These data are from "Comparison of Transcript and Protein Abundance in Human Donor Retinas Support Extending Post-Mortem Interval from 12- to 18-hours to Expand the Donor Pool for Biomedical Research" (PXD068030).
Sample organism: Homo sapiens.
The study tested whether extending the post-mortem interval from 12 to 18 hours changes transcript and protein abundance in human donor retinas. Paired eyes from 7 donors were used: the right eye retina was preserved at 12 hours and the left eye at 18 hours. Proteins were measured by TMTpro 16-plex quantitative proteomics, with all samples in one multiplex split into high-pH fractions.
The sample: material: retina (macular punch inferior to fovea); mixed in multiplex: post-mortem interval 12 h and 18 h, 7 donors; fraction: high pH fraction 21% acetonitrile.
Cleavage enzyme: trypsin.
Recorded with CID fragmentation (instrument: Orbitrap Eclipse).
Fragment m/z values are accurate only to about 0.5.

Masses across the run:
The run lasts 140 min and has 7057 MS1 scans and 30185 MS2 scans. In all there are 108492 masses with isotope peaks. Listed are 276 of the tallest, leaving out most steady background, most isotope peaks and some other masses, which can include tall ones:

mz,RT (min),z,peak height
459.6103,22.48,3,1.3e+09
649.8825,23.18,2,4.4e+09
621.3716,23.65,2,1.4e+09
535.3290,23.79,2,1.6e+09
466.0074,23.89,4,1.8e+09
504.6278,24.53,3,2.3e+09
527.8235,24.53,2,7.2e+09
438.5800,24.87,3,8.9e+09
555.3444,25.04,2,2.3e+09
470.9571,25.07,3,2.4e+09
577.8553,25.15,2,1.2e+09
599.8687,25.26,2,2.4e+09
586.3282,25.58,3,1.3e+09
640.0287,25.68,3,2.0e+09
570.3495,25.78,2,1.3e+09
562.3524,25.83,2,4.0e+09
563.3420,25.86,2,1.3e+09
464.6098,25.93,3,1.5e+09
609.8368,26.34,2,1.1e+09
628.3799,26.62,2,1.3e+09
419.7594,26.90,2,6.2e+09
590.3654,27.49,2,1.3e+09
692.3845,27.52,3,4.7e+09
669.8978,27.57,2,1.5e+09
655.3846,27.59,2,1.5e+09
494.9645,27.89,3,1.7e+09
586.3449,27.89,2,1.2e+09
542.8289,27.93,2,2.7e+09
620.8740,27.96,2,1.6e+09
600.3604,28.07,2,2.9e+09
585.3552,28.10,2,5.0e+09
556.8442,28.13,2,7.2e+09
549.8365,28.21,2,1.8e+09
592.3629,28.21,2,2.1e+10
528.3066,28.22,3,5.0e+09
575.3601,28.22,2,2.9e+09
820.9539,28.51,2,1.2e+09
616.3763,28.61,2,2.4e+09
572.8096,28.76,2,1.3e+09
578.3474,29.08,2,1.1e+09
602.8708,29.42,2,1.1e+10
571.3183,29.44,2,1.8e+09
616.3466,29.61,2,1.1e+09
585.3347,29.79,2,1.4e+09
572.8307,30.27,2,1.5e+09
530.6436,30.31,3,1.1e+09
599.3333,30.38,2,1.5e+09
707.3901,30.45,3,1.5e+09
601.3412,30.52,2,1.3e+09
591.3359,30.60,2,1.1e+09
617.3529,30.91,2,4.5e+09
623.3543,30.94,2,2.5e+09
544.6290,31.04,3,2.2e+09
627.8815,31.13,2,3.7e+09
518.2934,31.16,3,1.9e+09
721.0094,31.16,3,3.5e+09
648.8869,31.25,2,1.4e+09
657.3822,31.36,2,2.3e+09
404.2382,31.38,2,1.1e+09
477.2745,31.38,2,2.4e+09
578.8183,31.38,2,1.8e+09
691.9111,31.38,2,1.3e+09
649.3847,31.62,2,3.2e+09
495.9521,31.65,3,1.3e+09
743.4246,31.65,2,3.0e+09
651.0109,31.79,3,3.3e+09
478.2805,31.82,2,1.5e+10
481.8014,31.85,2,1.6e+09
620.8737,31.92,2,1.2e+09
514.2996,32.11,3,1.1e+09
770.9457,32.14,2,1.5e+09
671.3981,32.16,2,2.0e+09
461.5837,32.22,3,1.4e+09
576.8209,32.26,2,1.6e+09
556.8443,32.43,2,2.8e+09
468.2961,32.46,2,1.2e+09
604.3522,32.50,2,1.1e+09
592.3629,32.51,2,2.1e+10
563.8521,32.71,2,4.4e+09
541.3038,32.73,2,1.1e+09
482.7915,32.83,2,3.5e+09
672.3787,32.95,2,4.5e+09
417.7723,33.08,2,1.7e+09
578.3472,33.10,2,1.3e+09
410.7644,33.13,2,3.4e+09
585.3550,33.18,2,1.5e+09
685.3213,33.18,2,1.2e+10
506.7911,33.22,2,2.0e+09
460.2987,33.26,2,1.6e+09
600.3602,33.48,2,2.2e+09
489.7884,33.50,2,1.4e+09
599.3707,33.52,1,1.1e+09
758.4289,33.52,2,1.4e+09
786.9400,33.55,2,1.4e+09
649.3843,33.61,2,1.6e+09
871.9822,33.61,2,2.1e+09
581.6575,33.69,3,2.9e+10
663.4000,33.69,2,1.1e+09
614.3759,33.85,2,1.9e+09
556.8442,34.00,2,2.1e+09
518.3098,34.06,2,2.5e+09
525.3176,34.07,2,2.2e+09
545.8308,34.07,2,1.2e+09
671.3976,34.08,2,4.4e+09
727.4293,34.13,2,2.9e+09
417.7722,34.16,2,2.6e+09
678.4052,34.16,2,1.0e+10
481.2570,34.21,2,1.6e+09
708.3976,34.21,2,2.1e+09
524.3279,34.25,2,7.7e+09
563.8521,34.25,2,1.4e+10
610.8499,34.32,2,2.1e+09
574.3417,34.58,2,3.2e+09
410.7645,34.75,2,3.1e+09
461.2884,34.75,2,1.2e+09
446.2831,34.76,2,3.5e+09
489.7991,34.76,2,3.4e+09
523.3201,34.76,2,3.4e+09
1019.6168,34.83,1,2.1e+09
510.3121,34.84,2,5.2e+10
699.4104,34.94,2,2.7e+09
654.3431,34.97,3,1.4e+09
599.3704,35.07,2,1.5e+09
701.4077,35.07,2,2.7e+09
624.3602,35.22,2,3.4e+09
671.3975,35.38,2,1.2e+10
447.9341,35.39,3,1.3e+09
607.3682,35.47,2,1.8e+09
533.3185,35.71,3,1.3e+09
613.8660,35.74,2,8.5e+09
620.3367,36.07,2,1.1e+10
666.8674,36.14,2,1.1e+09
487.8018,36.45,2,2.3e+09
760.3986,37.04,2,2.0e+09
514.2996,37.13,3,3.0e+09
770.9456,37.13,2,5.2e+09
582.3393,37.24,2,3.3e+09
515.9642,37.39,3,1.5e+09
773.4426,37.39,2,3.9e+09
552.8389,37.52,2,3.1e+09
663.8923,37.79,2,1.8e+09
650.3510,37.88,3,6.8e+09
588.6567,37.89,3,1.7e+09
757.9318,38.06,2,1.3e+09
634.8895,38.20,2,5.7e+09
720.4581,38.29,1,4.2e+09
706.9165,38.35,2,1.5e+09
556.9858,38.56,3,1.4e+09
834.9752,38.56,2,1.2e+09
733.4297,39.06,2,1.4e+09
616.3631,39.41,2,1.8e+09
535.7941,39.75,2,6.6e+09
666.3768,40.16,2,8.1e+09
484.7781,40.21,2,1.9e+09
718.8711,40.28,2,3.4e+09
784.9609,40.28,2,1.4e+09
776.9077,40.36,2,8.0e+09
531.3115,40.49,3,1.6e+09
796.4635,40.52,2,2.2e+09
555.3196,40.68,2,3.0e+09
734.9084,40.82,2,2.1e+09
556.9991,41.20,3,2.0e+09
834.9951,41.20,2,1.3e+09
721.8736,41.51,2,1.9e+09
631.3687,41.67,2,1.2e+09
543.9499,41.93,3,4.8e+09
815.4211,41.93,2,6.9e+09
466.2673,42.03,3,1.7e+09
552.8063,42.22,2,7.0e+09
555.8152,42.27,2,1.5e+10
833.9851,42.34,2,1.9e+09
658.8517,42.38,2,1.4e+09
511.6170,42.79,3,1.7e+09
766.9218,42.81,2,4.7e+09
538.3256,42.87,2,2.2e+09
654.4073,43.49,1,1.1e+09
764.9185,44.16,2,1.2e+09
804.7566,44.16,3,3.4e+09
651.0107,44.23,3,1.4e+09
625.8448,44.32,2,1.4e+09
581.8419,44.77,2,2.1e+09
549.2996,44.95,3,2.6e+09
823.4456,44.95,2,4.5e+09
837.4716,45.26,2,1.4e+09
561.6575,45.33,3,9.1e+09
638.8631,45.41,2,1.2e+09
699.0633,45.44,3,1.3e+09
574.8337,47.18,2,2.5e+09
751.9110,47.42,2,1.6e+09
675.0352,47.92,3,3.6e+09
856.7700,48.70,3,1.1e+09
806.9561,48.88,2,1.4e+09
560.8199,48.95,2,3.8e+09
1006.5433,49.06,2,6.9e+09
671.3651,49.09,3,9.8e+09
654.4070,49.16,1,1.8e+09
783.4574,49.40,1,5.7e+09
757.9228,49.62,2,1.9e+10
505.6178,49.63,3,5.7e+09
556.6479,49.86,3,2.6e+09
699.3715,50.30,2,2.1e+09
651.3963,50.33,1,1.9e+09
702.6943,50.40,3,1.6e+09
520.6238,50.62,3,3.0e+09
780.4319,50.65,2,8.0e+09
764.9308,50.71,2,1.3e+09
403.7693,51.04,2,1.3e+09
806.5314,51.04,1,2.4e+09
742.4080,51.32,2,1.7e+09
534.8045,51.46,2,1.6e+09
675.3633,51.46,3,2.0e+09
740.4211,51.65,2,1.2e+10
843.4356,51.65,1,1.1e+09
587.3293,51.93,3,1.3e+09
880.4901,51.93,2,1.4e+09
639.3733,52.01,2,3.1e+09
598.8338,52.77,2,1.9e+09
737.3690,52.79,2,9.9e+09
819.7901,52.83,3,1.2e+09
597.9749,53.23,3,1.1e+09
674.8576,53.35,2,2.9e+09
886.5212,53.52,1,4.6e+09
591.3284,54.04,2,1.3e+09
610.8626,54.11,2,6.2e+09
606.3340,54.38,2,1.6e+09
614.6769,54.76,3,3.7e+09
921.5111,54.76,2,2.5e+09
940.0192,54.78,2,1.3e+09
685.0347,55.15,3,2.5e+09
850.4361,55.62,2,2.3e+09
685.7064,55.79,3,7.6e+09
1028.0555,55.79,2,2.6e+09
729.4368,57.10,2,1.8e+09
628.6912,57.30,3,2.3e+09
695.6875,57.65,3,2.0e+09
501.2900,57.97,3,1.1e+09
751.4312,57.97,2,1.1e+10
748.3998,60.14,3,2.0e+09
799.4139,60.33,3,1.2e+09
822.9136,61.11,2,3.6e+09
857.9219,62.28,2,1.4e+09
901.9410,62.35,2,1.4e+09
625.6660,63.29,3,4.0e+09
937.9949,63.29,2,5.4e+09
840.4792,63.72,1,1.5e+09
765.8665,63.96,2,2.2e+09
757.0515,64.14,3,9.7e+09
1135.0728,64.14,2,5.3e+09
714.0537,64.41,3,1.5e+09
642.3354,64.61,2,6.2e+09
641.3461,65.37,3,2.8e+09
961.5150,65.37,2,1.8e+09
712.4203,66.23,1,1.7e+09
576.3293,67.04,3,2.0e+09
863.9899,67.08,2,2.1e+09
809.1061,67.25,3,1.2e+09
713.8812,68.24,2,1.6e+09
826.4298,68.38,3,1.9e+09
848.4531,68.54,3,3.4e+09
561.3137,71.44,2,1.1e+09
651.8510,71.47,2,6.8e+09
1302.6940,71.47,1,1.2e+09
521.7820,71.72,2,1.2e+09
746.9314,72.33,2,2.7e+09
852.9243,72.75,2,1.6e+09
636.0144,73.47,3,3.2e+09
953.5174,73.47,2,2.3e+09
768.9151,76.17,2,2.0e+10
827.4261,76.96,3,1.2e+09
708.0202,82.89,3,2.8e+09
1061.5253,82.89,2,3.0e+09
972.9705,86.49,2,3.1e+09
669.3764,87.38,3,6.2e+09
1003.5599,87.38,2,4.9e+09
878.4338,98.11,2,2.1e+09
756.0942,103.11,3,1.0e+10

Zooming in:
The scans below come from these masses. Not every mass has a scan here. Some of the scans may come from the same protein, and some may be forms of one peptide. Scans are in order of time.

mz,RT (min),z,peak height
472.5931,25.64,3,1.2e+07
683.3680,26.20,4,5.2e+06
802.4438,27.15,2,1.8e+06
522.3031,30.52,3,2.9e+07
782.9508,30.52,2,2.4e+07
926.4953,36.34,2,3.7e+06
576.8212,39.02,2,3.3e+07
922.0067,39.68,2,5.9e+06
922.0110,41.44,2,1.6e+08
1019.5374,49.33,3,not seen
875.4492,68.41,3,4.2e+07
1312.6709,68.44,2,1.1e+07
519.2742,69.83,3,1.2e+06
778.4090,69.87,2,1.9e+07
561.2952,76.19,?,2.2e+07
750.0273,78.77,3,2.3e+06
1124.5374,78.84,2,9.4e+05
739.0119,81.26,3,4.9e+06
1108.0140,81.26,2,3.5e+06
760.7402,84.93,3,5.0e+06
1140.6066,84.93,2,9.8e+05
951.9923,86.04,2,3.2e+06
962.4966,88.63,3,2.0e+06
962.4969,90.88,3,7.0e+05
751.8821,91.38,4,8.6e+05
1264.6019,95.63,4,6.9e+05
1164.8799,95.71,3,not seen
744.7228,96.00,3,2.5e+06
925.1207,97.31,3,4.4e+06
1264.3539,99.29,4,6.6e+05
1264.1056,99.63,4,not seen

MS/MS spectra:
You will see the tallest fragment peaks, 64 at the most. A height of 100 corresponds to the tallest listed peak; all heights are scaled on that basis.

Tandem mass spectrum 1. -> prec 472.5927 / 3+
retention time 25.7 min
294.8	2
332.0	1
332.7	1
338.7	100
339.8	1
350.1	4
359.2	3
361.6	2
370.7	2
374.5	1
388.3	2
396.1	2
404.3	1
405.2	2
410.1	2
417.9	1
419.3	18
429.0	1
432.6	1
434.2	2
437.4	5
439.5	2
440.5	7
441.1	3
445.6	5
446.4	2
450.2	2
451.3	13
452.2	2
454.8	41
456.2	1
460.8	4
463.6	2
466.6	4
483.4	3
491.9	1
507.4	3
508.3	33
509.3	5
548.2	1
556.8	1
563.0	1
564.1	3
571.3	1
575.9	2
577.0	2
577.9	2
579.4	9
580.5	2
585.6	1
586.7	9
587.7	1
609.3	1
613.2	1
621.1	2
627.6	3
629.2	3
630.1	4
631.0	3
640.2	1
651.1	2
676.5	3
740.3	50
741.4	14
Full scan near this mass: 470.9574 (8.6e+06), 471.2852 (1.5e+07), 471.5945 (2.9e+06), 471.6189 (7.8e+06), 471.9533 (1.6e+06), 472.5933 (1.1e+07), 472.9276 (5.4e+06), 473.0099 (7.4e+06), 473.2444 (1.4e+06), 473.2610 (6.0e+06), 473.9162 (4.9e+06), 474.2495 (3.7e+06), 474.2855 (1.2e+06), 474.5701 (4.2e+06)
Annotation: y4++ at 338.7 | b7++ at 370.7 | b8++ at 419.3 | y1 at 451.3 | y1 isotope at 452.2 | b9++ at 454.8 | y2 at 508.3 | y2 isotope at 509.3 | y3 at 579.4 | y3 isotope at 580.5 | y4 at 676.5 | b7 at 740.3 | b7 isotope at 741.4
Plausible peptides:
* IHEATGMPAGK(+304.21) - firm, 99%
From: Splicing factor 3A subunit 1 (SF3A1, Q15459)

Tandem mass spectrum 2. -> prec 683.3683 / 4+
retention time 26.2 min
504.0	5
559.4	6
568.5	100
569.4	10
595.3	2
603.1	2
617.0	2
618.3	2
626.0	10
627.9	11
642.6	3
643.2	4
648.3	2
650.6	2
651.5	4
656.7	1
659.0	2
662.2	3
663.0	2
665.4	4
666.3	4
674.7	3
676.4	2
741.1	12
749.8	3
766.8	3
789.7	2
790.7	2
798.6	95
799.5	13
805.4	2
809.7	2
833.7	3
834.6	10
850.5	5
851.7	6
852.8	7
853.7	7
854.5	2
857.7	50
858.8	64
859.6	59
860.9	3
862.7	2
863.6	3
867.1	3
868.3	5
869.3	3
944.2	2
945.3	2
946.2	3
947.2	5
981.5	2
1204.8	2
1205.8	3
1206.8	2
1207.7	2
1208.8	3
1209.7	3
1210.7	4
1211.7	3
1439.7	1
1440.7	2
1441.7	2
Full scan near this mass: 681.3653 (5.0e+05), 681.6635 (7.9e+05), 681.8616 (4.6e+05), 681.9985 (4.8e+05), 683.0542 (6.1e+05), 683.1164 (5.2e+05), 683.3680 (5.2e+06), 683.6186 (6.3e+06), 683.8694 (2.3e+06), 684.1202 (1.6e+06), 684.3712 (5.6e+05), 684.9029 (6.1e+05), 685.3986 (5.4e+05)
Annotation: y7++ at 504.0 | y8++ at 568.5 | y3 at 595.3 | y9++ at 626.0 | b12+++ at 627.9 | b5 at 676.4 | b9++ at 741.1 | b10++ at 798.6 | y6 at 850.5
Plausible peptides:
* (+304.21)-GAGGEENK(+304.21)EN(+0.98)ERPSAGSK(+304.21) - firm, 98%
From: Signal recognition particle subunit SRP68 (SRP68, Q9UHB9)

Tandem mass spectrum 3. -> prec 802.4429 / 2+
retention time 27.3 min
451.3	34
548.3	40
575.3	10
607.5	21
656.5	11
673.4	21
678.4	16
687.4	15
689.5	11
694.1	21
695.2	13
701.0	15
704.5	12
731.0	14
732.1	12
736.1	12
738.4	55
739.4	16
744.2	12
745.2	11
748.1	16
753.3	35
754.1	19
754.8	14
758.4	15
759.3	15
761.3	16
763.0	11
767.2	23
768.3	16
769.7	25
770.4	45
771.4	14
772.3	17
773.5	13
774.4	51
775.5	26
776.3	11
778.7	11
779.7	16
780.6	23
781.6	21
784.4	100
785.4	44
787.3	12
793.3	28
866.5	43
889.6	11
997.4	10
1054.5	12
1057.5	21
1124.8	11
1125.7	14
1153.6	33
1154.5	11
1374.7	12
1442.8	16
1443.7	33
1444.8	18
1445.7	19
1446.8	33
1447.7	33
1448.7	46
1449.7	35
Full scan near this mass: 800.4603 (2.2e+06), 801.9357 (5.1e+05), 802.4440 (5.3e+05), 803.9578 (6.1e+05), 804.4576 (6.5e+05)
Annotation: y1 at 451.3 | y3 at 607.5 | y4 at 678.4 | b5 at 738.4 | b5 isotope at 739.4 | precursor-H2O++ at 793.3 | y6 at 866.5 | b8 at 997.4 | b9 at 1054.5 | b10 at 1153.6 | b10 isotope at 1154.5
Plausible peptides:
* (+304.21)-GSSSDSTAGVK(+304.21) - firm, 99%
From: Actin-histidine N-methyltransferase (SETD3, Q86TU7)

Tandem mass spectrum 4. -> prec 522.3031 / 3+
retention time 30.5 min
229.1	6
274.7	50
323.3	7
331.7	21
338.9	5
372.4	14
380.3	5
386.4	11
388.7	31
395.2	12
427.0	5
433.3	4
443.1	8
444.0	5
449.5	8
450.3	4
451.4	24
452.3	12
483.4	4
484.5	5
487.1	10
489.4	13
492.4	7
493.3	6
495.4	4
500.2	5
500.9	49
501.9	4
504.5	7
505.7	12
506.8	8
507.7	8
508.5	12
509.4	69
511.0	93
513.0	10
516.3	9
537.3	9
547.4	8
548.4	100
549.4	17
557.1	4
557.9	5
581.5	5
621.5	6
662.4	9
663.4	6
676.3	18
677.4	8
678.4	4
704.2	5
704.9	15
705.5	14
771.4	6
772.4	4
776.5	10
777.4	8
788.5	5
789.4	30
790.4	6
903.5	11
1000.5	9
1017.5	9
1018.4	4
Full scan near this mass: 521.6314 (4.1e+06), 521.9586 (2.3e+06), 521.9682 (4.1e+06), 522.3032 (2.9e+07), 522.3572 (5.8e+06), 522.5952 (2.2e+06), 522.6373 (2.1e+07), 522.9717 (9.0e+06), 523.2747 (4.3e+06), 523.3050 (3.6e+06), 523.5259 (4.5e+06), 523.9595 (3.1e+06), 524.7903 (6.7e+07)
Annotation: y2++ at 274.7 | y3++ at 331.7 | b4-H2O++ at 386.4 | y4++ at 388.7 | b4++ at 395.2 | y1 at 451.4 | b6++ at 509.4 | precursor-H2O+++ at 516.3 | b2 at 547.4 | y2 at 548.4 | y2 isotope at 549.4 | y3 at 662.4 | b3 at 676.3 | b3 isotope at 677.4 | b4-H2O at 771.4 | y4 at 776.5 | b4 at 789.4 | b4 isotope at 790.4 | b5 at 903.5 | y6-H2O or b6-NH3 at 1000.5 | b6 at 1017.5 | b6 isotope at 1018.4
Plausible peptides:
* (+304.21)-QNEINNPK(+304.21) - firm, 99%
From: Splicing factor 3A subunit 1 (SF3A1, Q15459)

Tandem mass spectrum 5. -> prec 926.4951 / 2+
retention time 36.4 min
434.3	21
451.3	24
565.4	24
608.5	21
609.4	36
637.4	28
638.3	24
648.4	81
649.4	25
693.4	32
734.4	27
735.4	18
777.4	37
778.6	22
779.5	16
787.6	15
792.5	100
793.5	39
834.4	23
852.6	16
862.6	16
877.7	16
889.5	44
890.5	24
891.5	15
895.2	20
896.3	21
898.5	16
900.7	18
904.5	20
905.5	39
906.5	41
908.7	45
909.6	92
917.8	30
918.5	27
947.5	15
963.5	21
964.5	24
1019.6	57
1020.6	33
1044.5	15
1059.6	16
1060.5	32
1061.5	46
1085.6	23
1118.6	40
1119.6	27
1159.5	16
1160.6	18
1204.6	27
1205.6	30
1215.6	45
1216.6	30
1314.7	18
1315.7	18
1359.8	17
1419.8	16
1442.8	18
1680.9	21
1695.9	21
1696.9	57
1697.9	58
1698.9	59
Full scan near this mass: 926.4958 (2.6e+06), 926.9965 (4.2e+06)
Annotation: y1-NH3 at 434.3 | y1 at 451.3 | b2 at 565.4 | y3 at 637.4 | y5-H2O at 862.6 | precursor-H2O++ at 917.8 | b7 at 1215.6 | b7 isotope at 1216.6 | b8 at 1314.7 | b8 isotope at 1315.7
Plausible peptides:
* (+304.21)-M(+15.99)IEDYWGVSK(+304.21) - tentative, 40%
* (+304.21)-MIEDYW(+15.99)GVSK(+304.21) - speculative, 10%
From: Dynein axonemal heavy chain 3 (DNAH3, Q8TD57), if the peptide is right

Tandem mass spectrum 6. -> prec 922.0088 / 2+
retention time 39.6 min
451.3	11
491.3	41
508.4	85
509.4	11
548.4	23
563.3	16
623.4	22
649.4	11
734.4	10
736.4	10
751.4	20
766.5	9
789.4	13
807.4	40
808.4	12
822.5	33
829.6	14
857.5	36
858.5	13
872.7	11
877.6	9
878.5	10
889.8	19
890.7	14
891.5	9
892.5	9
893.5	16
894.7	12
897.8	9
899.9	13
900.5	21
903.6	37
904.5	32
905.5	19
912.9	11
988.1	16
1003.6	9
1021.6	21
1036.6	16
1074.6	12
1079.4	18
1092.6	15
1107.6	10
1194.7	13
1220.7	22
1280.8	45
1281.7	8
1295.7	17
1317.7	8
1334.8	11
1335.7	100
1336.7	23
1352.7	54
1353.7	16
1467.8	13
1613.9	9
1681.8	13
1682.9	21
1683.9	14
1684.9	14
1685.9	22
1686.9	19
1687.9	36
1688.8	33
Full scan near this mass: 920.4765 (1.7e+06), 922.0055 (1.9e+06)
Annotation: y1 at 451.3 | b2 at 491.3 | y2 at 508.4 | y2 isotope at 509.4 | b3 at 548.4 | y3 at 623.4 | b4 at 649.4 | y4-NH3 or y12++ at 734.4 | b5 at 736.4 | y4 at 751.4 | b6-H2O at 789.4 | b6 at 807.4 | b6 isotope at 808.4 | y5 at 822.5 | b8-H2O at 1003.6 | b8 at 1021.6 | y7 at 1036.6 | b9-H2O at 1074.6 | b9 at 1092.6 | y8 at 1107.6 | y9 at 1194.7 | b10 at 1220.7 | y10 at 1295.7 | b11-H2O at 1317.7 | y11-H2O at 1334.8 | b11 at 1335.7 | b11 isotope at 1336.7 | y11 at 1352.7 | y11 isotope at 1353.7 | y12 at 1467.8
Plausible peptides:
* (+304.21)-AN(+0.98)GTSALTAQN(+0.98)GK(+304.21) - firm, 98%
From: Nucleolar and coiled-body phosphoprotein 1 (NOLC1, Q14978)

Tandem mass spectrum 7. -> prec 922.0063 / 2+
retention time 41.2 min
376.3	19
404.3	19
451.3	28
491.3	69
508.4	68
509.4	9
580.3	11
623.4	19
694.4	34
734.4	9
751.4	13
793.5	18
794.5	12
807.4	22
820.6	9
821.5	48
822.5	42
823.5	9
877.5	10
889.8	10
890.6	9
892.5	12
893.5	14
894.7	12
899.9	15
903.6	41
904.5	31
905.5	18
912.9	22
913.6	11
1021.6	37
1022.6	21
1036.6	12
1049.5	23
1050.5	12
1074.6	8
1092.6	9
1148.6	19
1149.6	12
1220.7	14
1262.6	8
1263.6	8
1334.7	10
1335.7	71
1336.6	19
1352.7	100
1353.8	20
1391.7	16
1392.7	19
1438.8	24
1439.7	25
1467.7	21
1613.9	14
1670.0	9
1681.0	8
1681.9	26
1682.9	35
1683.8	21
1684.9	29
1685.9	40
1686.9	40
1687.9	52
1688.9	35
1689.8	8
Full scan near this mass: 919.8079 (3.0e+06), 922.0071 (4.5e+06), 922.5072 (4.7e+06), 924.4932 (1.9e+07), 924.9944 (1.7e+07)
The same precursor as scan 6, but 2 min later. Recurring here: that scan's b11, y1, y2, y3, y4, y7, y11 and y12.
Annotation: b1 at 376.3 | y1 at 451.3 | b2 at 491.3 | y2 at 508.4 | y2 isotope at 509.4 | y3 at 623.4 | y4-NH3 or y12++ at 734.4 | y4 at 751.4 | b6 at 807.4 | a7 at 892.5 | precursor-H2O++ at 912.9 | b8 at 1021.6 | b8 isotope at 1022.6 | y7 at 1036.6 | b9-H2O at 1074.6 | b9 at 1092.6 | b10 at 1220.7 | y11-H2O at 1334.7 | b11 at 1335.7 | b11 isotope at 1336.6 | y11 at 1352.7 | y11 isotope at 1353.8 | b12 at 1392.7 | y12 at 1467.7
Plausible peptides:
* (+304.21)-AN(+0.98)GTSALTAQN(+0.98)GK(+304.21) - firm, 99%
From: Nucleolar and coiled-body phosphoprotein 1 (NOLC1, Q14978)

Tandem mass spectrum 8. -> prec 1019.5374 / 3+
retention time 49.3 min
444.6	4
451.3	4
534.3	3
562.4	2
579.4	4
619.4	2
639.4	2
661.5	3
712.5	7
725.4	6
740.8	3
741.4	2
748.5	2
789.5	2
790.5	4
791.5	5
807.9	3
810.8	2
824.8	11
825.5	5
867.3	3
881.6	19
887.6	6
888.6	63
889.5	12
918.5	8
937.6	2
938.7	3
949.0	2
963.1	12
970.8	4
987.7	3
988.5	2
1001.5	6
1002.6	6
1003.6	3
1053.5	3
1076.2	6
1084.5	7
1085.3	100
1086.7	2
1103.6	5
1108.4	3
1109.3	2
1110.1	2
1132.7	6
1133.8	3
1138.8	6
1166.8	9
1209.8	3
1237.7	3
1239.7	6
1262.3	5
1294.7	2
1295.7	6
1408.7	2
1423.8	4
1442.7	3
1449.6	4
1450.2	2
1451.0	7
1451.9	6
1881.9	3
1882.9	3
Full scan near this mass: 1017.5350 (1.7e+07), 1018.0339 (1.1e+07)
Annotation: y1 at 451.3 | b2 at 534.3 | y2-NH3 at 562.4 | y2 at 579.4 | b6++ at 619.4 | b8++ at 712.5 | y4 at 791.5 | b11++ at 824.8 | b12++ at 881.6 | y5 at 888.6 | y5 isotope at 889.5 | a3 at 938.7 | b13++ at 963.1 | b15-H2O++ at 1076.2 | b15++ at 1085.3 | y7 at 1132.7 | b5 at 1166.8 | a6 at 1209.8 | b6 at 1237.7 | b18++ at 1239.7 | y18++ at 1262.3 | b7 at 1294.7 | y8 at 1295.7 | y9 at 1408.7 | b8 at 1423.8
Plausible peptides:
* (+304.21)-NDK(+304.21)EAAGEGPALYEDPPDQK(+304.21) - firm, 99%
From: DNA repair nuclease/redox regulator APEX1 (APEX1, P27695)

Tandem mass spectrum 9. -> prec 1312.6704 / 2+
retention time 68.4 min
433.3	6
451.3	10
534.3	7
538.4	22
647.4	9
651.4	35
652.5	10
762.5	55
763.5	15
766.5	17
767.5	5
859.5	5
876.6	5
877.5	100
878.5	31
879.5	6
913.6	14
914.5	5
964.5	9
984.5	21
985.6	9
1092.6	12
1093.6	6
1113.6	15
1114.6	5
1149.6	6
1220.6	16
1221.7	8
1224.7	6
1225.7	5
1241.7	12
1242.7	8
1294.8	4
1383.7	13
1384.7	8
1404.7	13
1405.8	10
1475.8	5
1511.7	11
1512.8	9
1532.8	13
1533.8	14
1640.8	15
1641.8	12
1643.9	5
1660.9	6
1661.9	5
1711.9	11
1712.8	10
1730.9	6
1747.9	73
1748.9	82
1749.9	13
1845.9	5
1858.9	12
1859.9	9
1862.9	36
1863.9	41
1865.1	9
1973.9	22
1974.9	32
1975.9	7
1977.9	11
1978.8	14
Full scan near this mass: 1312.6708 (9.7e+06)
Annotation: y1 at 451.3 | b2 at 534.3 | y2 at 538.4 | b3 at 647.4 | y3 at 651.4 | y3 isotope at 652.5 | b4 at 762.5 | b4 isotope at 763.5 | y4 at 766.5 | y4 isotope at 767.5 | b5-H2O at 859.5 | b5 at 877.5 | b5 isotope at 878.5 | y5 at 913.6 | y5 isotope at 914.5 | b6 at 964.5 | y6 at 984.5 | y6 isotope at 985.6 | b7 at 1092.6 | b7 isotope at 1093.6 | y7 at 1113.6 | y7 isotope at 1114.6 | b8 at 1149.6 | b9 at 1220.6 | b9 isotope at 1221.7 | y8-NH3 at 1224.7 | y8-NH3 isotope at 1225.7 | y8 at 1241.7 | y8 isotope at 1242.7 | b10 at 1383.7 | b10 isotope at 1384.7 | y9 at 1404.7 | y9 isotope at 1405.8 | y10 at 1475.8 | b11 at 1511.7 | b11 isotope at 1512.8 | y11 at 1532.8 | y11 isotope at 1533.8 | b12 at 1640.8 | b12 isotope at 1641.8 | y12-NH3 at 1643.9 | y12 at 1660.9 | y12 isotope at 1661.9 | b13 at 1711.9 | b13 isotope at 1712.8 | y13-NH3 at 1730.9 | y13 at 1747.9 | y13 isotope at 1748.9 | y14-NH3 at 1845.9 | b14 at 1858.9 | b14 isotope at 1859.9 | y14 at 1862.9 | y14 isotope at 1863.9 | b15 at 1973.9 | b15 isotope at 1974.9 | y15 at 1977.9 | y15 isotope at 1978.8
Plausible peptides:
* (+304.21)-QTIDN(+0.98)SQGAYQEAFDISK(+304.21) - good, 95%
From: 14-3-3 protein theta (YWHAQ, P27348)

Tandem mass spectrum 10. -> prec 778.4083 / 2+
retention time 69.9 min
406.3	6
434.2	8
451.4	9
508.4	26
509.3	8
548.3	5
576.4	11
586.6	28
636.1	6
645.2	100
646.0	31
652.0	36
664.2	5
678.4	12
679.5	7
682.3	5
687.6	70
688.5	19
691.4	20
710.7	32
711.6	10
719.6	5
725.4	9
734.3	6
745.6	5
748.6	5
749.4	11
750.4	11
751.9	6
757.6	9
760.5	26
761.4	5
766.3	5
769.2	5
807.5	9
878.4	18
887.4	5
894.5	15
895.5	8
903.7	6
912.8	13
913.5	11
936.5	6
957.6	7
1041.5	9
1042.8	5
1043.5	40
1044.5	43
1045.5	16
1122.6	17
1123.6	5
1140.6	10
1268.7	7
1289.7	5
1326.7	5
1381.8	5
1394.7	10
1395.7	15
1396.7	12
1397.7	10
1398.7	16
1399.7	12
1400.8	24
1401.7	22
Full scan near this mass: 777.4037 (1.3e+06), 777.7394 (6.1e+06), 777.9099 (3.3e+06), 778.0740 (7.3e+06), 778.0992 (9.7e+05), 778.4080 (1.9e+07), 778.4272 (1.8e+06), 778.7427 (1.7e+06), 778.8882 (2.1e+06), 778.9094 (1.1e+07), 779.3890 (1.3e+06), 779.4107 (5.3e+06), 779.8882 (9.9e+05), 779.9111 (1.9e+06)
Annotation: a1 at 406.3 | b1 at 434.2 | y5 at 678.4 | b3 at 749.4 | y6 at 807.5 | b4 at 878.4 | y7 at 936.5 | b5 at 1041.5 | y8 at 1122.6 | y8 isotope at 1123.6 | b6 at 1140.6 | b7 at 1268.7 | b8 at 1381.8
Plausible peptides:
* (+304.21)-EWEEYVQIR - good, 90%
From: Actin-histidine N-methyltransferase (SETD3, Q86TU7)

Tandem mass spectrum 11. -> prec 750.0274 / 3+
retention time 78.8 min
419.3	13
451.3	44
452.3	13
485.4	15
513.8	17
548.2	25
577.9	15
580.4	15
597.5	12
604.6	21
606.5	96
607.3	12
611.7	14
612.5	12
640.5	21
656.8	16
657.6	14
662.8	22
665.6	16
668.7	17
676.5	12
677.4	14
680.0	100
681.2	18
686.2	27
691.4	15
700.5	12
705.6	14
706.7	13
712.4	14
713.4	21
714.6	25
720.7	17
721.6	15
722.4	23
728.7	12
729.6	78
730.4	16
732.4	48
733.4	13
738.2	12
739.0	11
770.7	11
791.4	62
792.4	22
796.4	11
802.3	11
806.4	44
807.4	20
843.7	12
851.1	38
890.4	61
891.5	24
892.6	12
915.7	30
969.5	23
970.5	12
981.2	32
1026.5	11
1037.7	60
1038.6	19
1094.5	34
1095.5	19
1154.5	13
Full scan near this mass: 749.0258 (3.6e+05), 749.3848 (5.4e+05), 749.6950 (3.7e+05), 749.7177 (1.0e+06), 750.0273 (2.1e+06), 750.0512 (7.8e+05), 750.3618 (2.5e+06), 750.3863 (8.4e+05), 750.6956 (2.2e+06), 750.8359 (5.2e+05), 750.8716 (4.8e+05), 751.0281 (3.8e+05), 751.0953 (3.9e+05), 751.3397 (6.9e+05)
Annotation: y3 at 419.3 | y4 or y9++ at 548.2 | b8++ at 606.5 | y10++ at 611.7 | y11++ at 640.5 | y5 at 677.4 | b9++ at 680.0 | b3 at 691.4 | b10++ at 729.6 | y6 at 791.4 | y6 isotope at 792.4 | b4 at 806.4 | b4 isotope at 807.4 | b12++ at 851.1 | y7 at 890.4 | y7 isotope at 891.5 | b13++ at 915.7 | b5 at 969.5 | b5 isotope at 970.5 | b14++ at 981.2 | b6 at 1026.5 | b15++ at 1037.7 | y9 at 1094.5 | y9 isotope at 1095.5 | b7 at 1154.5
Plausible peptides:
* (+304.21)-EAWDYGQGFVNEEMIR - firm, 99%
From: NADH-cytochrome b5 reductase 3 (CYB5R3, P00387)

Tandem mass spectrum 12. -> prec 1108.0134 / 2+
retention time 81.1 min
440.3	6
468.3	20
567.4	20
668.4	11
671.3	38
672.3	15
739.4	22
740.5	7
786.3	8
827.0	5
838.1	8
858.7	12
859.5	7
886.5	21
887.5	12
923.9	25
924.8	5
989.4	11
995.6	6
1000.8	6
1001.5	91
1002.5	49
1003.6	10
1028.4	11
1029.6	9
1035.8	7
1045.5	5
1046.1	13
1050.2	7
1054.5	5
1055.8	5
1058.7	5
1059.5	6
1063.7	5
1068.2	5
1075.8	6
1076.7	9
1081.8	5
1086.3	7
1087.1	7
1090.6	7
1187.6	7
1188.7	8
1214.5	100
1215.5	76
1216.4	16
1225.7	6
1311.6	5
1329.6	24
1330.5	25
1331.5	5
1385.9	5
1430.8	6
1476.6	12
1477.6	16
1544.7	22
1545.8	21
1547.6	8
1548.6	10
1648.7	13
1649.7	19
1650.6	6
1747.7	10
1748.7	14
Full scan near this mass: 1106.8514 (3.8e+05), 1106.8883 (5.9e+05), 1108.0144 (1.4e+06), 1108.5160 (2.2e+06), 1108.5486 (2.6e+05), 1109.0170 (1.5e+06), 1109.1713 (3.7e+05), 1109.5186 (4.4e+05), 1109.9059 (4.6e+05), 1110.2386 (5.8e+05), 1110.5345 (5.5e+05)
Annotation: a1 at 440.3 | b1 at 468.3 | b2 at 567.4 | b3 at 668.4 | y5 at 671.3 | y5 isotope at 672.3 | b4 at 739.4 | b4 isotope at 740.5 | y6 at 786.3 | a5 at 858.7 | b5 at 886.5 | b5 isotope at 887.5 | b6 at 1001.5 | b6 isotope at 1002.5 | y8 at 1028.4 | y8 isotope at 1029.6 | b7 at 1058.7 | b8 at 1187.6 | y10 at 1214.5 | y10 isotope at 1215.5 | y11-H2O at 1311.6 | y11 at 1329.6 | y11 isotope at 1330.5 | y12 at 1476.6 | b11 at 1544.7 | b11 isotope at 1545.8 | y13 at 1547.6 | y13 isotope at 1548.6 | y14 at 1648.7 | y15 at 1747.7 | y15 isotope at 1748.7
Plausible peptides:
* (+304.21)-YVTAFN(+0.98)GELEDYMSDR - firm, 99%
From: DNA repair protein XRCC1 (XRCC1, P18887)

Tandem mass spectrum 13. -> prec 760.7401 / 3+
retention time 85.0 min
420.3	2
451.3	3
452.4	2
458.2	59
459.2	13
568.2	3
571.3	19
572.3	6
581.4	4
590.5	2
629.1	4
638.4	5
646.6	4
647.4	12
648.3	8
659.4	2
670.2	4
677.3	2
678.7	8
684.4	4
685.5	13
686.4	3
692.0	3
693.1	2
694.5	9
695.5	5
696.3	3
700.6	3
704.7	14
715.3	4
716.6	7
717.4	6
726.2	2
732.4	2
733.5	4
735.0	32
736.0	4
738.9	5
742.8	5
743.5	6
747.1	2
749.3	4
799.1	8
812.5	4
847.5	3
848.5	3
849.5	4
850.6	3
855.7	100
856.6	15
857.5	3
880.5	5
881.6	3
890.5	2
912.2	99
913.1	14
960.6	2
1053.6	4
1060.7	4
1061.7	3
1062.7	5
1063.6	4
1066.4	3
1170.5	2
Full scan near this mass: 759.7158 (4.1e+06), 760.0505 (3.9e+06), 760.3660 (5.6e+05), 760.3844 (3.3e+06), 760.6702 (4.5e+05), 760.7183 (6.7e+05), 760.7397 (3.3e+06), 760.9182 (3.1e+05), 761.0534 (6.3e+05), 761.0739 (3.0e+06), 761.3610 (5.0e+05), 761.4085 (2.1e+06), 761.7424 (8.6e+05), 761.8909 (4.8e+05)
Annotation: b1 at 420.3 | y4 at 458.2 | y4 isotope at 459.2 | y5 at 571.3 | y5 isotope at 572.3 | y6 at 684.4 | b10++ at 685.5 | b11++ at 735.0 | y7 at 812.5 | b13++ at 855.7 | b14++ at 912.2
Plausible peptides:
* (+304.21)-DSAVASEYELVQLLPGER - good, 90%
From: Ral guanine nucleotide dissociation stimulator-like 2 (RGL2, O15211)

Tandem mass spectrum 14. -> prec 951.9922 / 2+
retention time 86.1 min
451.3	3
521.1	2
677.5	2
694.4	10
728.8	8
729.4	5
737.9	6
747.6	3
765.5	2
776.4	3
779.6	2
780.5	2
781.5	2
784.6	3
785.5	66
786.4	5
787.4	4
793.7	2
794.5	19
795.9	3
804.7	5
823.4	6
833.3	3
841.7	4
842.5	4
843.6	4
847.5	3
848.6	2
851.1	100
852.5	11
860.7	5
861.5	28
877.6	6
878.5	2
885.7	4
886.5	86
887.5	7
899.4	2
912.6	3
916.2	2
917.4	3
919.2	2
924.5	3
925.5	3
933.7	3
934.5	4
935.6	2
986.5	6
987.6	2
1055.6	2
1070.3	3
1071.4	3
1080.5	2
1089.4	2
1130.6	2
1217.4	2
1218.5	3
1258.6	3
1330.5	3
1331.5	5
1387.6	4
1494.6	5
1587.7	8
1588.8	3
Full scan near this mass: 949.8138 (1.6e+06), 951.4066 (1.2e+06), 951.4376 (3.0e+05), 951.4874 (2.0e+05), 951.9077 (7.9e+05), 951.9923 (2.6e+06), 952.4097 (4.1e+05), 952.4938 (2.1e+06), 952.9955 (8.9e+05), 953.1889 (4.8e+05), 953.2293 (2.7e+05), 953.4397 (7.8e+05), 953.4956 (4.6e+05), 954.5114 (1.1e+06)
Annotation: b4 at 823.4 | y9 at 917.4 | b5 at 986.5 | b5 isotope at 987.6 | y10 at 1080.5 | b7 at 1130.6 | b8 at 1258.6 | b9 at 1387.6 | b11 at 1587.7 | b11 isotope at 1588.8
Plausible peptides:
* (+304.21)-EQNFYGSQESIIAL - good, 90%
From: Damage-control phosphatase ARMT1 (ARMT1, Q9H993)

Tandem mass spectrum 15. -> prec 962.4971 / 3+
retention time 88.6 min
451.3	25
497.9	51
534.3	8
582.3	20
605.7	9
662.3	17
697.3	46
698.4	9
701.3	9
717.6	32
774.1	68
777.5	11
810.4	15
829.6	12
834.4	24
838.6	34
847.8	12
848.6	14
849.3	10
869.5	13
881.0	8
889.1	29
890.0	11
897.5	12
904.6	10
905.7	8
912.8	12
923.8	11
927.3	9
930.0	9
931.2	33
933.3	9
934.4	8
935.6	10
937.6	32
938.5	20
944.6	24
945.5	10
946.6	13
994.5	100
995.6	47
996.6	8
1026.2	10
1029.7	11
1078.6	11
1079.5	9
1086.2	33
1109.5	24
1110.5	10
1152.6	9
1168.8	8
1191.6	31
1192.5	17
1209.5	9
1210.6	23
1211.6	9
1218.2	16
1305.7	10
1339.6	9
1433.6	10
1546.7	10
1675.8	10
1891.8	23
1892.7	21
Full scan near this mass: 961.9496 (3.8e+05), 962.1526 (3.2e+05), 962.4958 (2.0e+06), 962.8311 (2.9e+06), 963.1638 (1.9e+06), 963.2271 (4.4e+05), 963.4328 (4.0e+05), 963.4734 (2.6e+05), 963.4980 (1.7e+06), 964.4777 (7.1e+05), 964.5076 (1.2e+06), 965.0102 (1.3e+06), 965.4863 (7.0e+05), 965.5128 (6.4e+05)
Annotation: y1 at 451.3 | y6++ at 497.9 | y2 at 582.3 | y8++ at 605.7 | b3 at 662.3 | y3 at 697.3 | y3 isotope at 698.4 | b10++ at 717.6 | b11++ at 774.1 | b4 at 777.5 | y4 at 810.4 | b12-H2O++ at 829.6 | b5 at 834.4 | b12++ at 838.6 | y12++ at 847.8 | b13++ at 889.1 | y5 at 897.5 | y13++ at 904.6 | b14-H2O++ at 937.6 | b14++ at 946.6 | y6 at 994.5 | y6 isotope at 995.6 | b7 at 1078.6 | b7 isotope at 1079.5 | b17-H2O++ at 1086.2 | y7 at 1109.5 | y7 isotope at 1110.5 | b18++ at 1152.6 | b8 at 1191.6 | y8 at 1210.6 | y8 isotope at 1211.6 | b9 at 1305.7 | y9 at 1339.6 | b10 at 1433.6 | b11 at 1546.7 | b12 at 1675.8 | b14 at 1891.8 | b14 isotope at 1892.7
Plausible peptides:
* (+304.21)-EDLN(+0.98)GPFLNQLETDPSLDMK(+304.21) - firm, 98%
From: Serine/arginine repetitive matrix protein 2 (SRRM2, Q9UQ35)

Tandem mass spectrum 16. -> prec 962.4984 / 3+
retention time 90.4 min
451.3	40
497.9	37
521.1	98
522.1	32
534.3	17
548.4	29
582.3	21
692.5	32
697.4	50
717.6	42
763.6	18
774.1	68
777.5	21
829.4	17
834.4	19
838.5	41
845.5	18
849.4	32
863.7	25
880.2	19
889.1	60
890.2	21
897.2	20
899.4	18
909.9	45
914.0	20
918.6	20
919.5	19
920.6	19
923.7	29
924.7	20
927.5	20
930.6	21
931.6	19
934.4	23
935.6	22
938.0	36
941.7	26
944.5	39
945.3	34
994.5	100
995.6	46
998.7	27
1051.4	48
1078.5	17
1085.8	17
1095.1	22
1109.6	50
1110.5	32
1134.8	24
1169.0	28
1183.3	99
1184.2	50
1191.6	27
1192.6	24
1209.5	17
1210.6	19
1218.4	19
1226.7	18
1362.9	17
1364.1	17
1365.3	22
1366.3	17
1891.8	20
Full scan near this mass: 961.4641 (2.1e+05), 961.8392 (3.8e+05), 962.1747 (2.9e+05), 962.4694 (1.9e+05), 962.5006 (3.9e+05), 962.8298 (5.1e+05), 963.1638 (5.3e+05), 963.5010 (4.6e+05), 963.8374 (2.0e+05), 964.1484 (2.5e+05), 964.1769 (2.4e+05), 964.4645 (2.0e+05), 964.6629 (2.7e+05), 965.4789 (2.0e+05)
The same precursor as scan 15, but 2 min later. Shared peaks include scan 15's b14, y1, y2, y3, y6, y6++, y7 and y8.
Annotation: y1 at 451.3 | y6++ at 497.9 | a2 at 521.1 | y2 at 582.3 | y3 at 697.4 | b10++ at 717.6 | b11++ at 774.1 | b4 at 777.5 | b12-H2O++ at 829.4 | b5 at 834.4 | b12++ at 838.5 | b13-H2O++ at 880.2 | b13++ at 889.1 | y6 at 994.5 | y6 isotope at 995.6 | b7 at 1078.5 | b17++ at 1095.1 | y7 at 1109.6 | y7 isotope at 1110.5 | y18++ at 1169.0 | b8 at 1191.6 | b8 isotope at 1192.6 | y8 at 1210.6 | b19++ or y19-NH3++ at 1218.4 | y19++ at 1226.7 | b14 at 1891.8
Plausible peptides:
* (+304.21)-EDLN(+0.98)GPFLNQLETDPSLDMK(+304.21) - good, 95%
From: Serine/arginine repetitive matrix protein 2 (SRRM2, Q9UQ35)

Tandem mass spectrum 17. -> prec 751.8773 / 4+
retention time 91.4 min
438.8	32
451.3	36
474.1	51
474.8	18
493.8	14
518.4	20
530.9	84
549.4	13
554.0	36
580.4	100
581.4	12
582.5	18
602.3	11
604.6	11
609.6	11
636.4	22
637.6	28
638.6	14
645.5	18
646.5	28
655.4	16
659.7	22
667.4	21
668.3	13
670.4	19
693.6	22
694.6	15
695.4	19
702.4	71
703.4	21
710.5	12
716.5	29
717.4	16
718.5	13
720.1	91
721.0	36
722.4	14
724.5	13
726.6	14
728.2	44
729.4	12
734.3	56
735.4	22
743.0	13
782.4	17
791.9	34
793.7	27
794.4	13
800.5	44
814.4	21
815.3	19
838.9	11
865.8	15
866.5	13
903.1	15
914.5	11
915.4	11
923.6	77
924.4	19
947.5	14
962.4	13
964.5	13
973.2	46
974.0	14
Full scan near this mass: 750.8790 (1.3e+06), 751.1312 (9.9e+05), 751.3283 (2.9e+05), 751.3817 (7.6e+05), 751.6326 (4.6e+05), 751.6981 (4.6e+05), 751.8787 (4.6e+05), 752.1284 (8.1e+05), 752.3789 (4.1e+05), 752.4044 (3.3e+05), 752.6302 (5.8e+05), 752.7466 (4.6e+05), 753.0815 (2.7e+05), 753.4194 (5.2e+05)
Annotation: y1 at 451.3 | y2 at 602.3 | y17+++ at 734.3 | y11++ at 800.5 | y13++ at 923.6 | b6 at 947.5 | y14++ at 973.2
Plausible peptides:
* (+304.21)-DQQEAALVDMVNDGVEDLRC(+47.98)K(+304.21) - fair, 70%
From: Glutathione S-transferase P (GSTP1, P09211), if the peptide is right

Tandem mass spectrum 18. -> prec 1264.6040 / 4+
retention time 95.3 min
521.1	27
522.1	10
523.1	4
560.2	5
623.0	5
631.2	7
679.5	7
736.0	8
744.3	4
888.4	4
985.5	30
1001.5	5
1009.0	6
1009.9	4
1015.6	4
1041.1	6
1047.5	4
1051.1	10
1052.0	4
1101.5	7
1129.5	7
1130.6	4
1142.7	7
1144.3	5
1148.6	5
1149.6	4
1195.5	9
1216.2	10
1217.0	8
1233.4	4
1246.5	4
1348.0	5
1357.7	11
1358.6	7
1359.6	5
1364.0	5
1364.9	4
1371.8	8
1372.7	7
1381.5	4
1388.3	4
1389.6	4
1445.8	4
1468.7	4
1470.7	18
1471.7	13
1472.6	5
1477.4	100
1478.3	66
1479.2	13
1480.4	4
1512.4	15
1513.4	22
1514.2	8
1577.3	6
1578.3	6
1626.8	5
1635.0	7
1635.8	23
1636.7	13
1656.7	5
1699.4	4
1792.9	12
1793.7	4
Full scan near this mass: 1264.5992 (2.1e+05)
Annotation: b3 at 560.2 | b4 at 631.2 | b6 at 888.4 | y22+++ at 985.5 | b7 at 1001.5 | b17++ at 1051.1 | b8 at 1129.5 | b8 isotope at 1130.6 | y16++ at 1142.7 | y28+++ or y7-H2O at 1195.5 | y17++ at 1216.2 | b10 at 1357.7 | b10 isotope at 1358.6 | y20++ at 1371.8 | b11 at 1470.7 | b11 isotope at 1471.7 | y22++ at 1477.4 | y23++ at 1512.4 | y24++ at 1577.3 | y25++ at 1635.0 | b13 at 1656.7 | y26++ at 1699.4
Plausible peptides:
* (+304.21)-SPAAEQLQDILGEEDEAPNPTLFTEMDTLQHDGDQM(+15.99)EWK(+304.21) at M+2 - fair, 80%
* (+304.21)-SPAAEQLQDILGEEDEAPNPTLFTEM(+15.99)DTLQHDGDQMEWK(+304.21) at M+2 - speculative, 10%
From: Electrogenic sodium bicarbonate cotransporter 4 (SLC4A5, Q9BY07)

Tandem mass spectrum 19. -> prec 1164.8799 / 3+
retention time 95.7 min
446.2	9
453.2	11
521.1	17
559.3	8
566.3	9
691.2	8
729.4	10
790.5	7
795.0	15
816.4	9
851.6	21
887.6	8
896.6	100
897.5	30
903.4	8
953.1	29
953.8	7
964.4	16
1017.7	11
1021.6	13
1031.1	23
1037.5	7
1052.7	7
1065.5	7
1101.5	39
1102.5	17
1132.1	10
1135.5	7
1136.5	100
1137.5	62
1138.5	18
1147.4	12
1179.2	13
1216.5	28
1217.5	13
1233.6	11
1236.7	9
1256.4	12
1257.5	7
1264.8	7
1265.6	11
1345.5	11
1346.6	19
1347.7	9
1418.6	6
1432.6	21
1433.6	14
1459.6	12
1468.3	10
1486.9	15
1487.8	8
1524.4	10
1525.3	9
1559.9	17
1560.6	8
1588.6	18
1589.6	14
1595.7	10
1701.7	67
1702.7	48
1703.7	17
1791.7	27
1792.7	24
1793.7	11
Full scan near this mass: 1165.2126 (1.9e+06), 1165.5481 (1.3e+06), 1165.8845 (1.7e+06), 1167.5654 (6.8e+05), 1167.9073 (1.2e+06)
Annotation: y4 at 446.2 | y5 at 559.3 | y7 at 729.4 | y15++ at 790.5 | b11++ at 795.0 | y8 at 816.4 | y17++ at 896.6 | y9 at 903.4 | y18++ at 953.1 | b5 at 964.4 | y19++ at 1017.7 | b15++ at 1031.1 | b16-H2O++ at 1065.5 | y11 at 1101.5 | y11 isotope at 1102.5 | b7 at 1136.5 | b7 isotope at 1137.5 | y22++ at 1179.2 | y12 at 1216.5 | y12 isotope at 1217.5 | b8 at 1233.6 | y23++ at 1236.7 | y24++ at 1264.8 | y13 at 1345.5 | y25++ at 1346.6 | y14 at 1432.6 | y14 isotope at 1433.6 | b10 at 1459.6 | b25++ at 1524.4 | b26++ at 1559.9 | a11 at 1560.6 | b11 at 1588.6 | b11 isotope at 1589.6 | b27++ at 1595.7 | b12 at 1701.7 | b12 isotope at 1702.7 | y17 at 1791.7 | y17 isotope at 1792.7
Plausible peptides:
* (+304.21)-FN(+0.98)SFYGDPPEELPDFSEDPTSSGLLAAER - fair, 80%
From: Peripheral plasma membrane protein CASK (CASK, O14936), if the peptide is right

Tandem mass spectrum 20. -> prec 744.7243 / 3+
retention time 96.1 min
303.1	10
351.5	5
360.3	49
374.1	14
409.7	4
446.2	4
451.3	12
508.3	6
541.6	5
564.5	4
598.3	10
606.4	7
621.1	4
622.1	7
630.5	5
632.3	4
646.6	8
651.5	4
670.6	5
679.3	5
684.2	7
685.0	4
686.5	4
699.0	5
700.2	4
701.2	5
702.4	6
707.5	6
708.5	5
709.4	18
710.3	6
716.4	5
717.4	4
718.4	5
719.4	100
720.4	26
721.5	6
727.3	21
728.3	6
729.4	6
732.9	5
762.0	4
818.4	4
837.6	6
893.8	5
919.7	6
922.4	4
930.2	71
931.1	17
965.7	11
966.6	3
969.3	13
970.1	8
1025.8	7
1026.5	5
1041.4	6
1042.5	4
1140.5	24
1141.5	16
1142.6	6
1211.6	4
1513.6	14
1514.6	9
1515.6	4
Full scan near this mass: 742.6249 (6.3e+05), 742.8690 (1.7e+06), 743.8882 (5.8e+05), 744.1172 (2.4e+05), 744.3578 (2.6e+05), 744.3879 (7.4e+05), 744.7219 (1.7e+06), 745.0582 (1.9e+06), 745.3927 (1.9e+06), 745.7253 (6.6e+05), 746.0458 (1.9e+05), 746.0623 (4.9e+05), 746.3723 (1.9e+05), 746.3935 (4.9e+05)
Annotation: b2 at 303.1 | y4++ at 360.3 | b3 at 374.1 | y1 at 451.3 | y2 at 508.3 | b11++ at 651.5 | y4-NH3 at 702.4 | y4 at 719.4 | y4 isotope at 720.4 | y5 at 818.4 | y14++ at 930.2 | y15++ at 965.7 | b13 at 1513.6 | b13 isotope at 1514.6
Plausible peptides:
* (+42.01)-MEAPLQTEMVELVPNGK(+304.21) - firm, 99%
From: Sodium-coupled neutral amino acid transporter 3 (SLC38A3, Q99624)

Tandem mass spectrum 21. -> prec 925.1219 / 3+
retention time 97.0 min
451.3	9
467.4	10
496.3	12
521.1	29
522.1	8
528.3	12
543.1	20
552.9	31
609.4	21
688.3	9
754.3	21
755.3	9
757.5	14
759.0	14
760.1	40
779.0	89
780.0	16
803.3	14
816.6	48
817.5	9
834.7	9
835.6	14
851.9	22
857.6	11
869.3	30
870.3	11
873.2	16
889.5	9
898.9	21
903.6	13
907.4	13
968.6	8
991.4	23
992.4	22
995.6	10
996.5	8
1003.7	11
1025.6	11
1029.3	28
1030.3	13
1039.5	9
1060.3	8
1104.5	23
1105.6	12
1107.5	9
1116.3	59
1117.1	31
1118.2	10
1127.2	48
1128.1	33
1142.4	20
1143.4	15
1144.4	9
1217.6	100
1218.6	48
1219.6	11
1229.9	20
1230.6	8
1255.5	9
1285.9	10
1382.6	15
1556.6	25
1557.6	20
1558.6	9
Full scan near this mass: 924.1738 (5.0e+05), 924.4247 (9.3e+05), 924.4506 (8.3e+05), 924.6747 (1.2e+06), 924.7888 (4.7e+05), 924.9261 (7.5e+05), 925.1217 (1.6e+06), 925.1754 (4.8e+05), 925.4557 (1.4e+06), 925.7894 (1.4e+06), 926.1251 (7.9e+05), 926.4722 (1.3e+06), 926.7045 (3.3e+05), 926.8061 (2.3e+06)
Annotation: y4 at 543.1 | b7++ at 552.9 | y6 at 754.3 | y6 isotope at 755.3 | b11++ at 760.1 | y13++ at 779.0 | b12++ at 816.6 | y14++ at 835.6 | y7 at 869.3 | y7 isotope at 870.3 | b13++ at 873.2 | b6 at 991.4 | y8 at 1029.3 | y8 isotope at 1030.3 | b7 at 1104.5 | b7 isotope at 1105.6 | b17++ at 1116.3 | y9 at 1142.4 | y9 isotope at 1143.4 | b8 at 1217.6 | b8 isotope at 1218.6 | b19++ at 1229.9 | y10 at 1255.5 | y13 at 1556.6 | y13 isotope at 1557.6
Plausible peptides:
* (+304.21)-GIEEEEILPGFILC(+57.02)DPNNLC(+57.02)H - good, 90%
From: Eukaryotic peptide chain release factor GTP-binding subunit ERF3A (GSPT1, P15170)

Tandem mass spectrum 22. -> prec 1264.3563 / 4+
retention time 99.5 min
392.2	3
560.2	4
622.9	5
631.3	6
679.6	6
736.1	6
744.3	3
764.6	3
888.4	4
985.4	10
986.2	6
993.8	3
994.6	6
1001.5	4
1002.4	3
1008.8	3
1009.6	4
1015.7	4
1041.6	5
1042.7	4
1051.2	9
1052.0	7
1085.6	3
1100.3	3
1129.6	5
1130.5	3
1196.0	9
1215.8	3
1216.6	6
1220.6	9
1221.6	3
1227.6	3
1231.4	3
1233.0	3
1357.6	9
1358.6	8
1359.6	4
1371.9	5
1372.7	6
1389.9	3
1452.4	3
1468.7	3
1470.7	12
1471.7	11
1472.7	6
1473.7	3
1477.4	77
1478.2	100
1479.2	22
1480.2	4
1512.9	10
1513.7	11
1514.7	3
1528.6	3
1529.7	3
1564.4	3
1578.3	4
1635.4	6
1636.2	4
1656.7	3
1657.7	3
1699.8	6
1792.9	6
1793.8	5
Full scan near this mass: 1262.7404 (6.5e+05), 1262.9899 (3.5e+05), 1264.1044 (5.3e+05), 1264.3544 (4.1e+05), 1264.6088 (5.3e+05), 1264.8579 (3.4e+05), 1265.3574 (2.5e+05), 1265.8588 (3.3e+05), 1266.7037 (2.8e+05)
Annotation: b1 at 392.2 | b3 at 560.2 | b4 at 631.3 | b6 at 888.4 | y22+++ at 985.4 | b7 at 1001.5 | b7 isotope at 1002.4 | y5 at 1041.6 | y5 isotope at 1042.7 | b17++ at 1051.2 | b8 at 1129.6 | b8 isotope at 1130.5 | b20-H2O++ at 1196.0 | b9-NH3 at 1227.6 | b10 at 1357.6 | b10 isotope at 1358.6 | y20++ at 1371.9 | b11 at 1470.7 | b11 isotope at 1471.7 | y22++ at 1477.4 | y23++ at 1512.9 | b13 at 1656.7 | b13 isotope at 1657.7
Plausible peptides:
* (+304.21)-SPAAEQLQDILGEEDEAPNPTLFTEMDTLQHDGDQM(+15.99)EWK(+304.21) at M+1 - fair, 70%
* (+304.21)-SPAAEQLQDILGEEDEAPNPTLFTEM(+15.99)DTLQHDGDQMEWK(+304.21) at M+1 - speculative, 15%
From: Electrogenic sodium bicarbonate cotransporter 4 (SLC4A5, Q9BY07)

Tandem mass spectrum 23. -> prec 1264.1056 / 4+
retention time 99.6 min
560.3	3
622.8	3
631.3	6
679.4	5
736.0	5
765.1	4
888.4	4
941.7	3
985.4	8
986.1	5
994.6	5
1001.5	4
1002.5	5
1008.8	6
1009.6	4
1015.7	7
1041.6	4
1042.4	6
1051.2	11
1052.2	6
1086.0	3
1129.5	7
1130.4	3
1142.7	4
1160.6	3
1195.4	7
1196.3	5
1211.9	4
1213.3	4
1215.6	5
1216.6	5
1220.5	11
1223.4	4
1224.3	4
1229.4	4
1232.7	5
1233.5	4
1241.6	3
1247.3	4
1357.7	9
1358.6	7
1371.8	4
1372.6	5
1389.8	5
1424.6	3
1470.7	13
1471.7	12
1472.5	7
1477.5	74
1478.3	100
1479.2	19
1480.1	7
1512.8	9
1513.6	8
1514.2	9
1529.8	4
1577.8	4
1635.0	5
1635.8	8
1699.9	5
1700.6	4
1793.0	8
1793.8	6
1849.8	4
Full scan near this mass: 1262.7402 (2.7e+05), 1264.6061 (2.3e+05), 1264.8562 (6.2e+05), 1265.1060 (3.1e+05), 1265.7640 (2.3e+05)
Annotation: b3 at 560.3 | b4 at 631.3 | b6 at 888.4 | y22+++ at 985.4 | b7 at 1001.5 | y5 at 1041.6 | b17++ at 1051.2 | b8 at 1129.5 | b8 isotope at 1130.4 | b10 at 1357.7 | b10 isotope at 1358.6 | y20++ at 1371.8 | b11 at 1470.7 | b11 isotope at 1471.7 | y22++ at 1477.5 | y23++ at 1512.8
Plausible peptides:
* (+304.21)-SPAAEQLQDILGEEDEAPNPTLFTEMDTLQHDGDQM(+15.99)EWK(+304.21) - fair, 75%
* (+304.21)-SPAAEQLQDILGEEDEAPNPTLFTEM(+15.99)DTLQHDGDQMEWK(+304.21) - speculative, 15%
From: Electrogenic sodium bicarbonate cotransporter 4 (SLC4A5, Q9BY07)

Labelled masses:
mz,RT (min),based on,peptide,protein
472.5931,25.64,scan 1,IHEATGMPAGK(+304.21),SF3A1
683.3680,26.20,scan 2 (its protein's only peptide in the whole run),(+304.21)-GAGGEENK(+304.21)EN(+0.98)ERPSAGSK(+304.21),SRP68 (rests on one peptide)
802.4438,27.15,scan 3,(+304.21)-GSSSDSTAGVK(+304.21),SETD3
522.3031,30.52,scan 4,(+304.21)-QNEINNPK(+304.21),SF3A1
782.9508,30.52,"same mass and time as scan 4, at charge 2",(+304.21)-QNEINNPK(+304.21),SF3A1
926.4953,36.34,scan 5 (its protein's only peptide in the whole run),(+304.21)-M(+15.99)IEDYWGVSK(+304.21) (only a guess),"DNAH3, if the peptide is right (rests on one peptide)"
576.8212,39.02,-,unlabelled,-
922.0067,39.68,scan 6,(+304.21)-AN(+0.98)GTSALTAQN(+0.98)GK(+304.21),NOLC1
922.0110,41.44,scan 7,(+304.21)-AN(+0.98)GTSALTAQN(+0.98)GK(+304.21),NOLC1
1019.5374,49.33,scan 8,(+304.21)-NDK(+304.21)EAAGEGPALYEDPPDQK(+304.21),APEX1
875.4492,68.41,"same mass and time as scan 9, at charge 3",(+304.21)-QTIDN(+0.98)SQGAYQEAFDISK(+304.21),YWHAQ
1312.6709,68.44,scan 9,(+304.21)-QTIDN(+0.98)SQGAYQEAFDISK(+304.21),YWHAQ
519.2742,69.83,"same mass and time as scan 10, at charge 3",(+304.21)-EWEEYVQIR,SETD3
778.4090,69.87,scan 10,(+304.21)-EWEEYVQIR,SETD3
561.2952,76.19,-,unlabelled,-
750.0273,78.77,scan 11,(+304.21)-EAWDYGQGFVNEEMIR,CYB5R3
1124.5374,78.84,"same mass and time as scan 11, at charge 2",(+304.21)-EAWDYGQGFVNEEMIR,CYB5R3
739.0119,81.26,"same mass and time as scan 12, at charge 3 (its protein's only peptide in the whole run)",(+304.21)-YVTAFN(+0.98)GELEDYMSDR,XRCC1 (rests on one peptide)
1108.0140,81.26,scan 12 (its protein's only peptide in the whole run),(+304.21)-YVTAFN(+0.98)GELEDYMSDR,XRCC1 (rests on one peptide)
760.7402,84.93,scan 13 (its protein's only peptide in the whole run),(+304.21)-DSAVASEYELVQLLPGER,RGL2 (rests on one peptide)
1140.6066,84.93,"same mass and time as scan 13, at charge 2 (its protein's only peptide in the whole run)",(+304.21)-DSAVASEYELVQLLPGER,RGL2 (rests on one peptide)
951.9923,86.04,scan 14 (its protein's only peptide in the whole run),(+304.21)-EQNFYGSQESIIAL,ARMT1 (rests on one peptide)
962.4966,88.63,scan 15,(+304.21)-EDLN(+0.98)GPFLNQLETDPSLDMK(+304.21),SRRM2
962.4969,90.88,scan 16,(+304.21)-EDLN(+0.98)GPFLNQLETDPSLDMK(+304.21),SRRM2
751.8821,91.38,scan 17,(+304.21)-DQQEAALVDMVNDGVEDLRC(+47.98)K(+304.21) (uncertain),"GSTP1, if the peptide is right"
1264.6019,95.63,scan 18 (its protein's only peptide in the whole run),(+304.21)-SPAAEQLQDILGEEDEAPNPTLFTEMDTLQHDGDQM(+15.99)EWK(+304.21) at M+2 (site uncertain),SLC4A5 (rests on one peptide)
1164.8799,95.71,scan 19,(+304.21)-FN(+0.98)SFYGDPPEELPDFSEDPTSSGLLAAER (uncertain),"CASK, if the peptide is right"
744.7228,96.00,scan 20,(+42.01)-MEAPLQTEMVELVPNGK(+304.21),SLC38A3
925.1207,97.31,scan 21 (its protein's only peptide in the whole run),(+304.21)-GIEEEEILPGFILC(+57.02)DPNNLC(+57.02)H,GSPT1 (rests on one peptide)
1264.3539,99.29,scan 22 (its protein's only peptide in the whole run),(+304.21)-SPAAEQLQDILGEEDEAPNPTLFTEMDTLQHDGDQM(+15.99)EWK(+304.21) at M+1 (site uncertain),SLC4A5 (rests on one peptide)
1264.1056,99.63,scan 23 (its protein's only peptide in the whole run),(+304.21)-SPAAEQLQDILGEEDEAPNPTLFTEMDTLQHDGDQM(+15.99)EWK(+304.21) (site uncertain),SLC4A5 (rests on one peptide)

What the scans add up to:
- Scans 1 and 4: 2 peptides of Splicing factor 3A subunit 1 (SF3A1, Q15459). These scans cover residues 73-80 and 744-754 of its 793 residues.
- Scans 3 and 10: 2 peptides of Actin-histidine N-methyltransferase (SETD3, Q86TU7). These scans cover residues 46-54 and 583-593 of its 594 residues.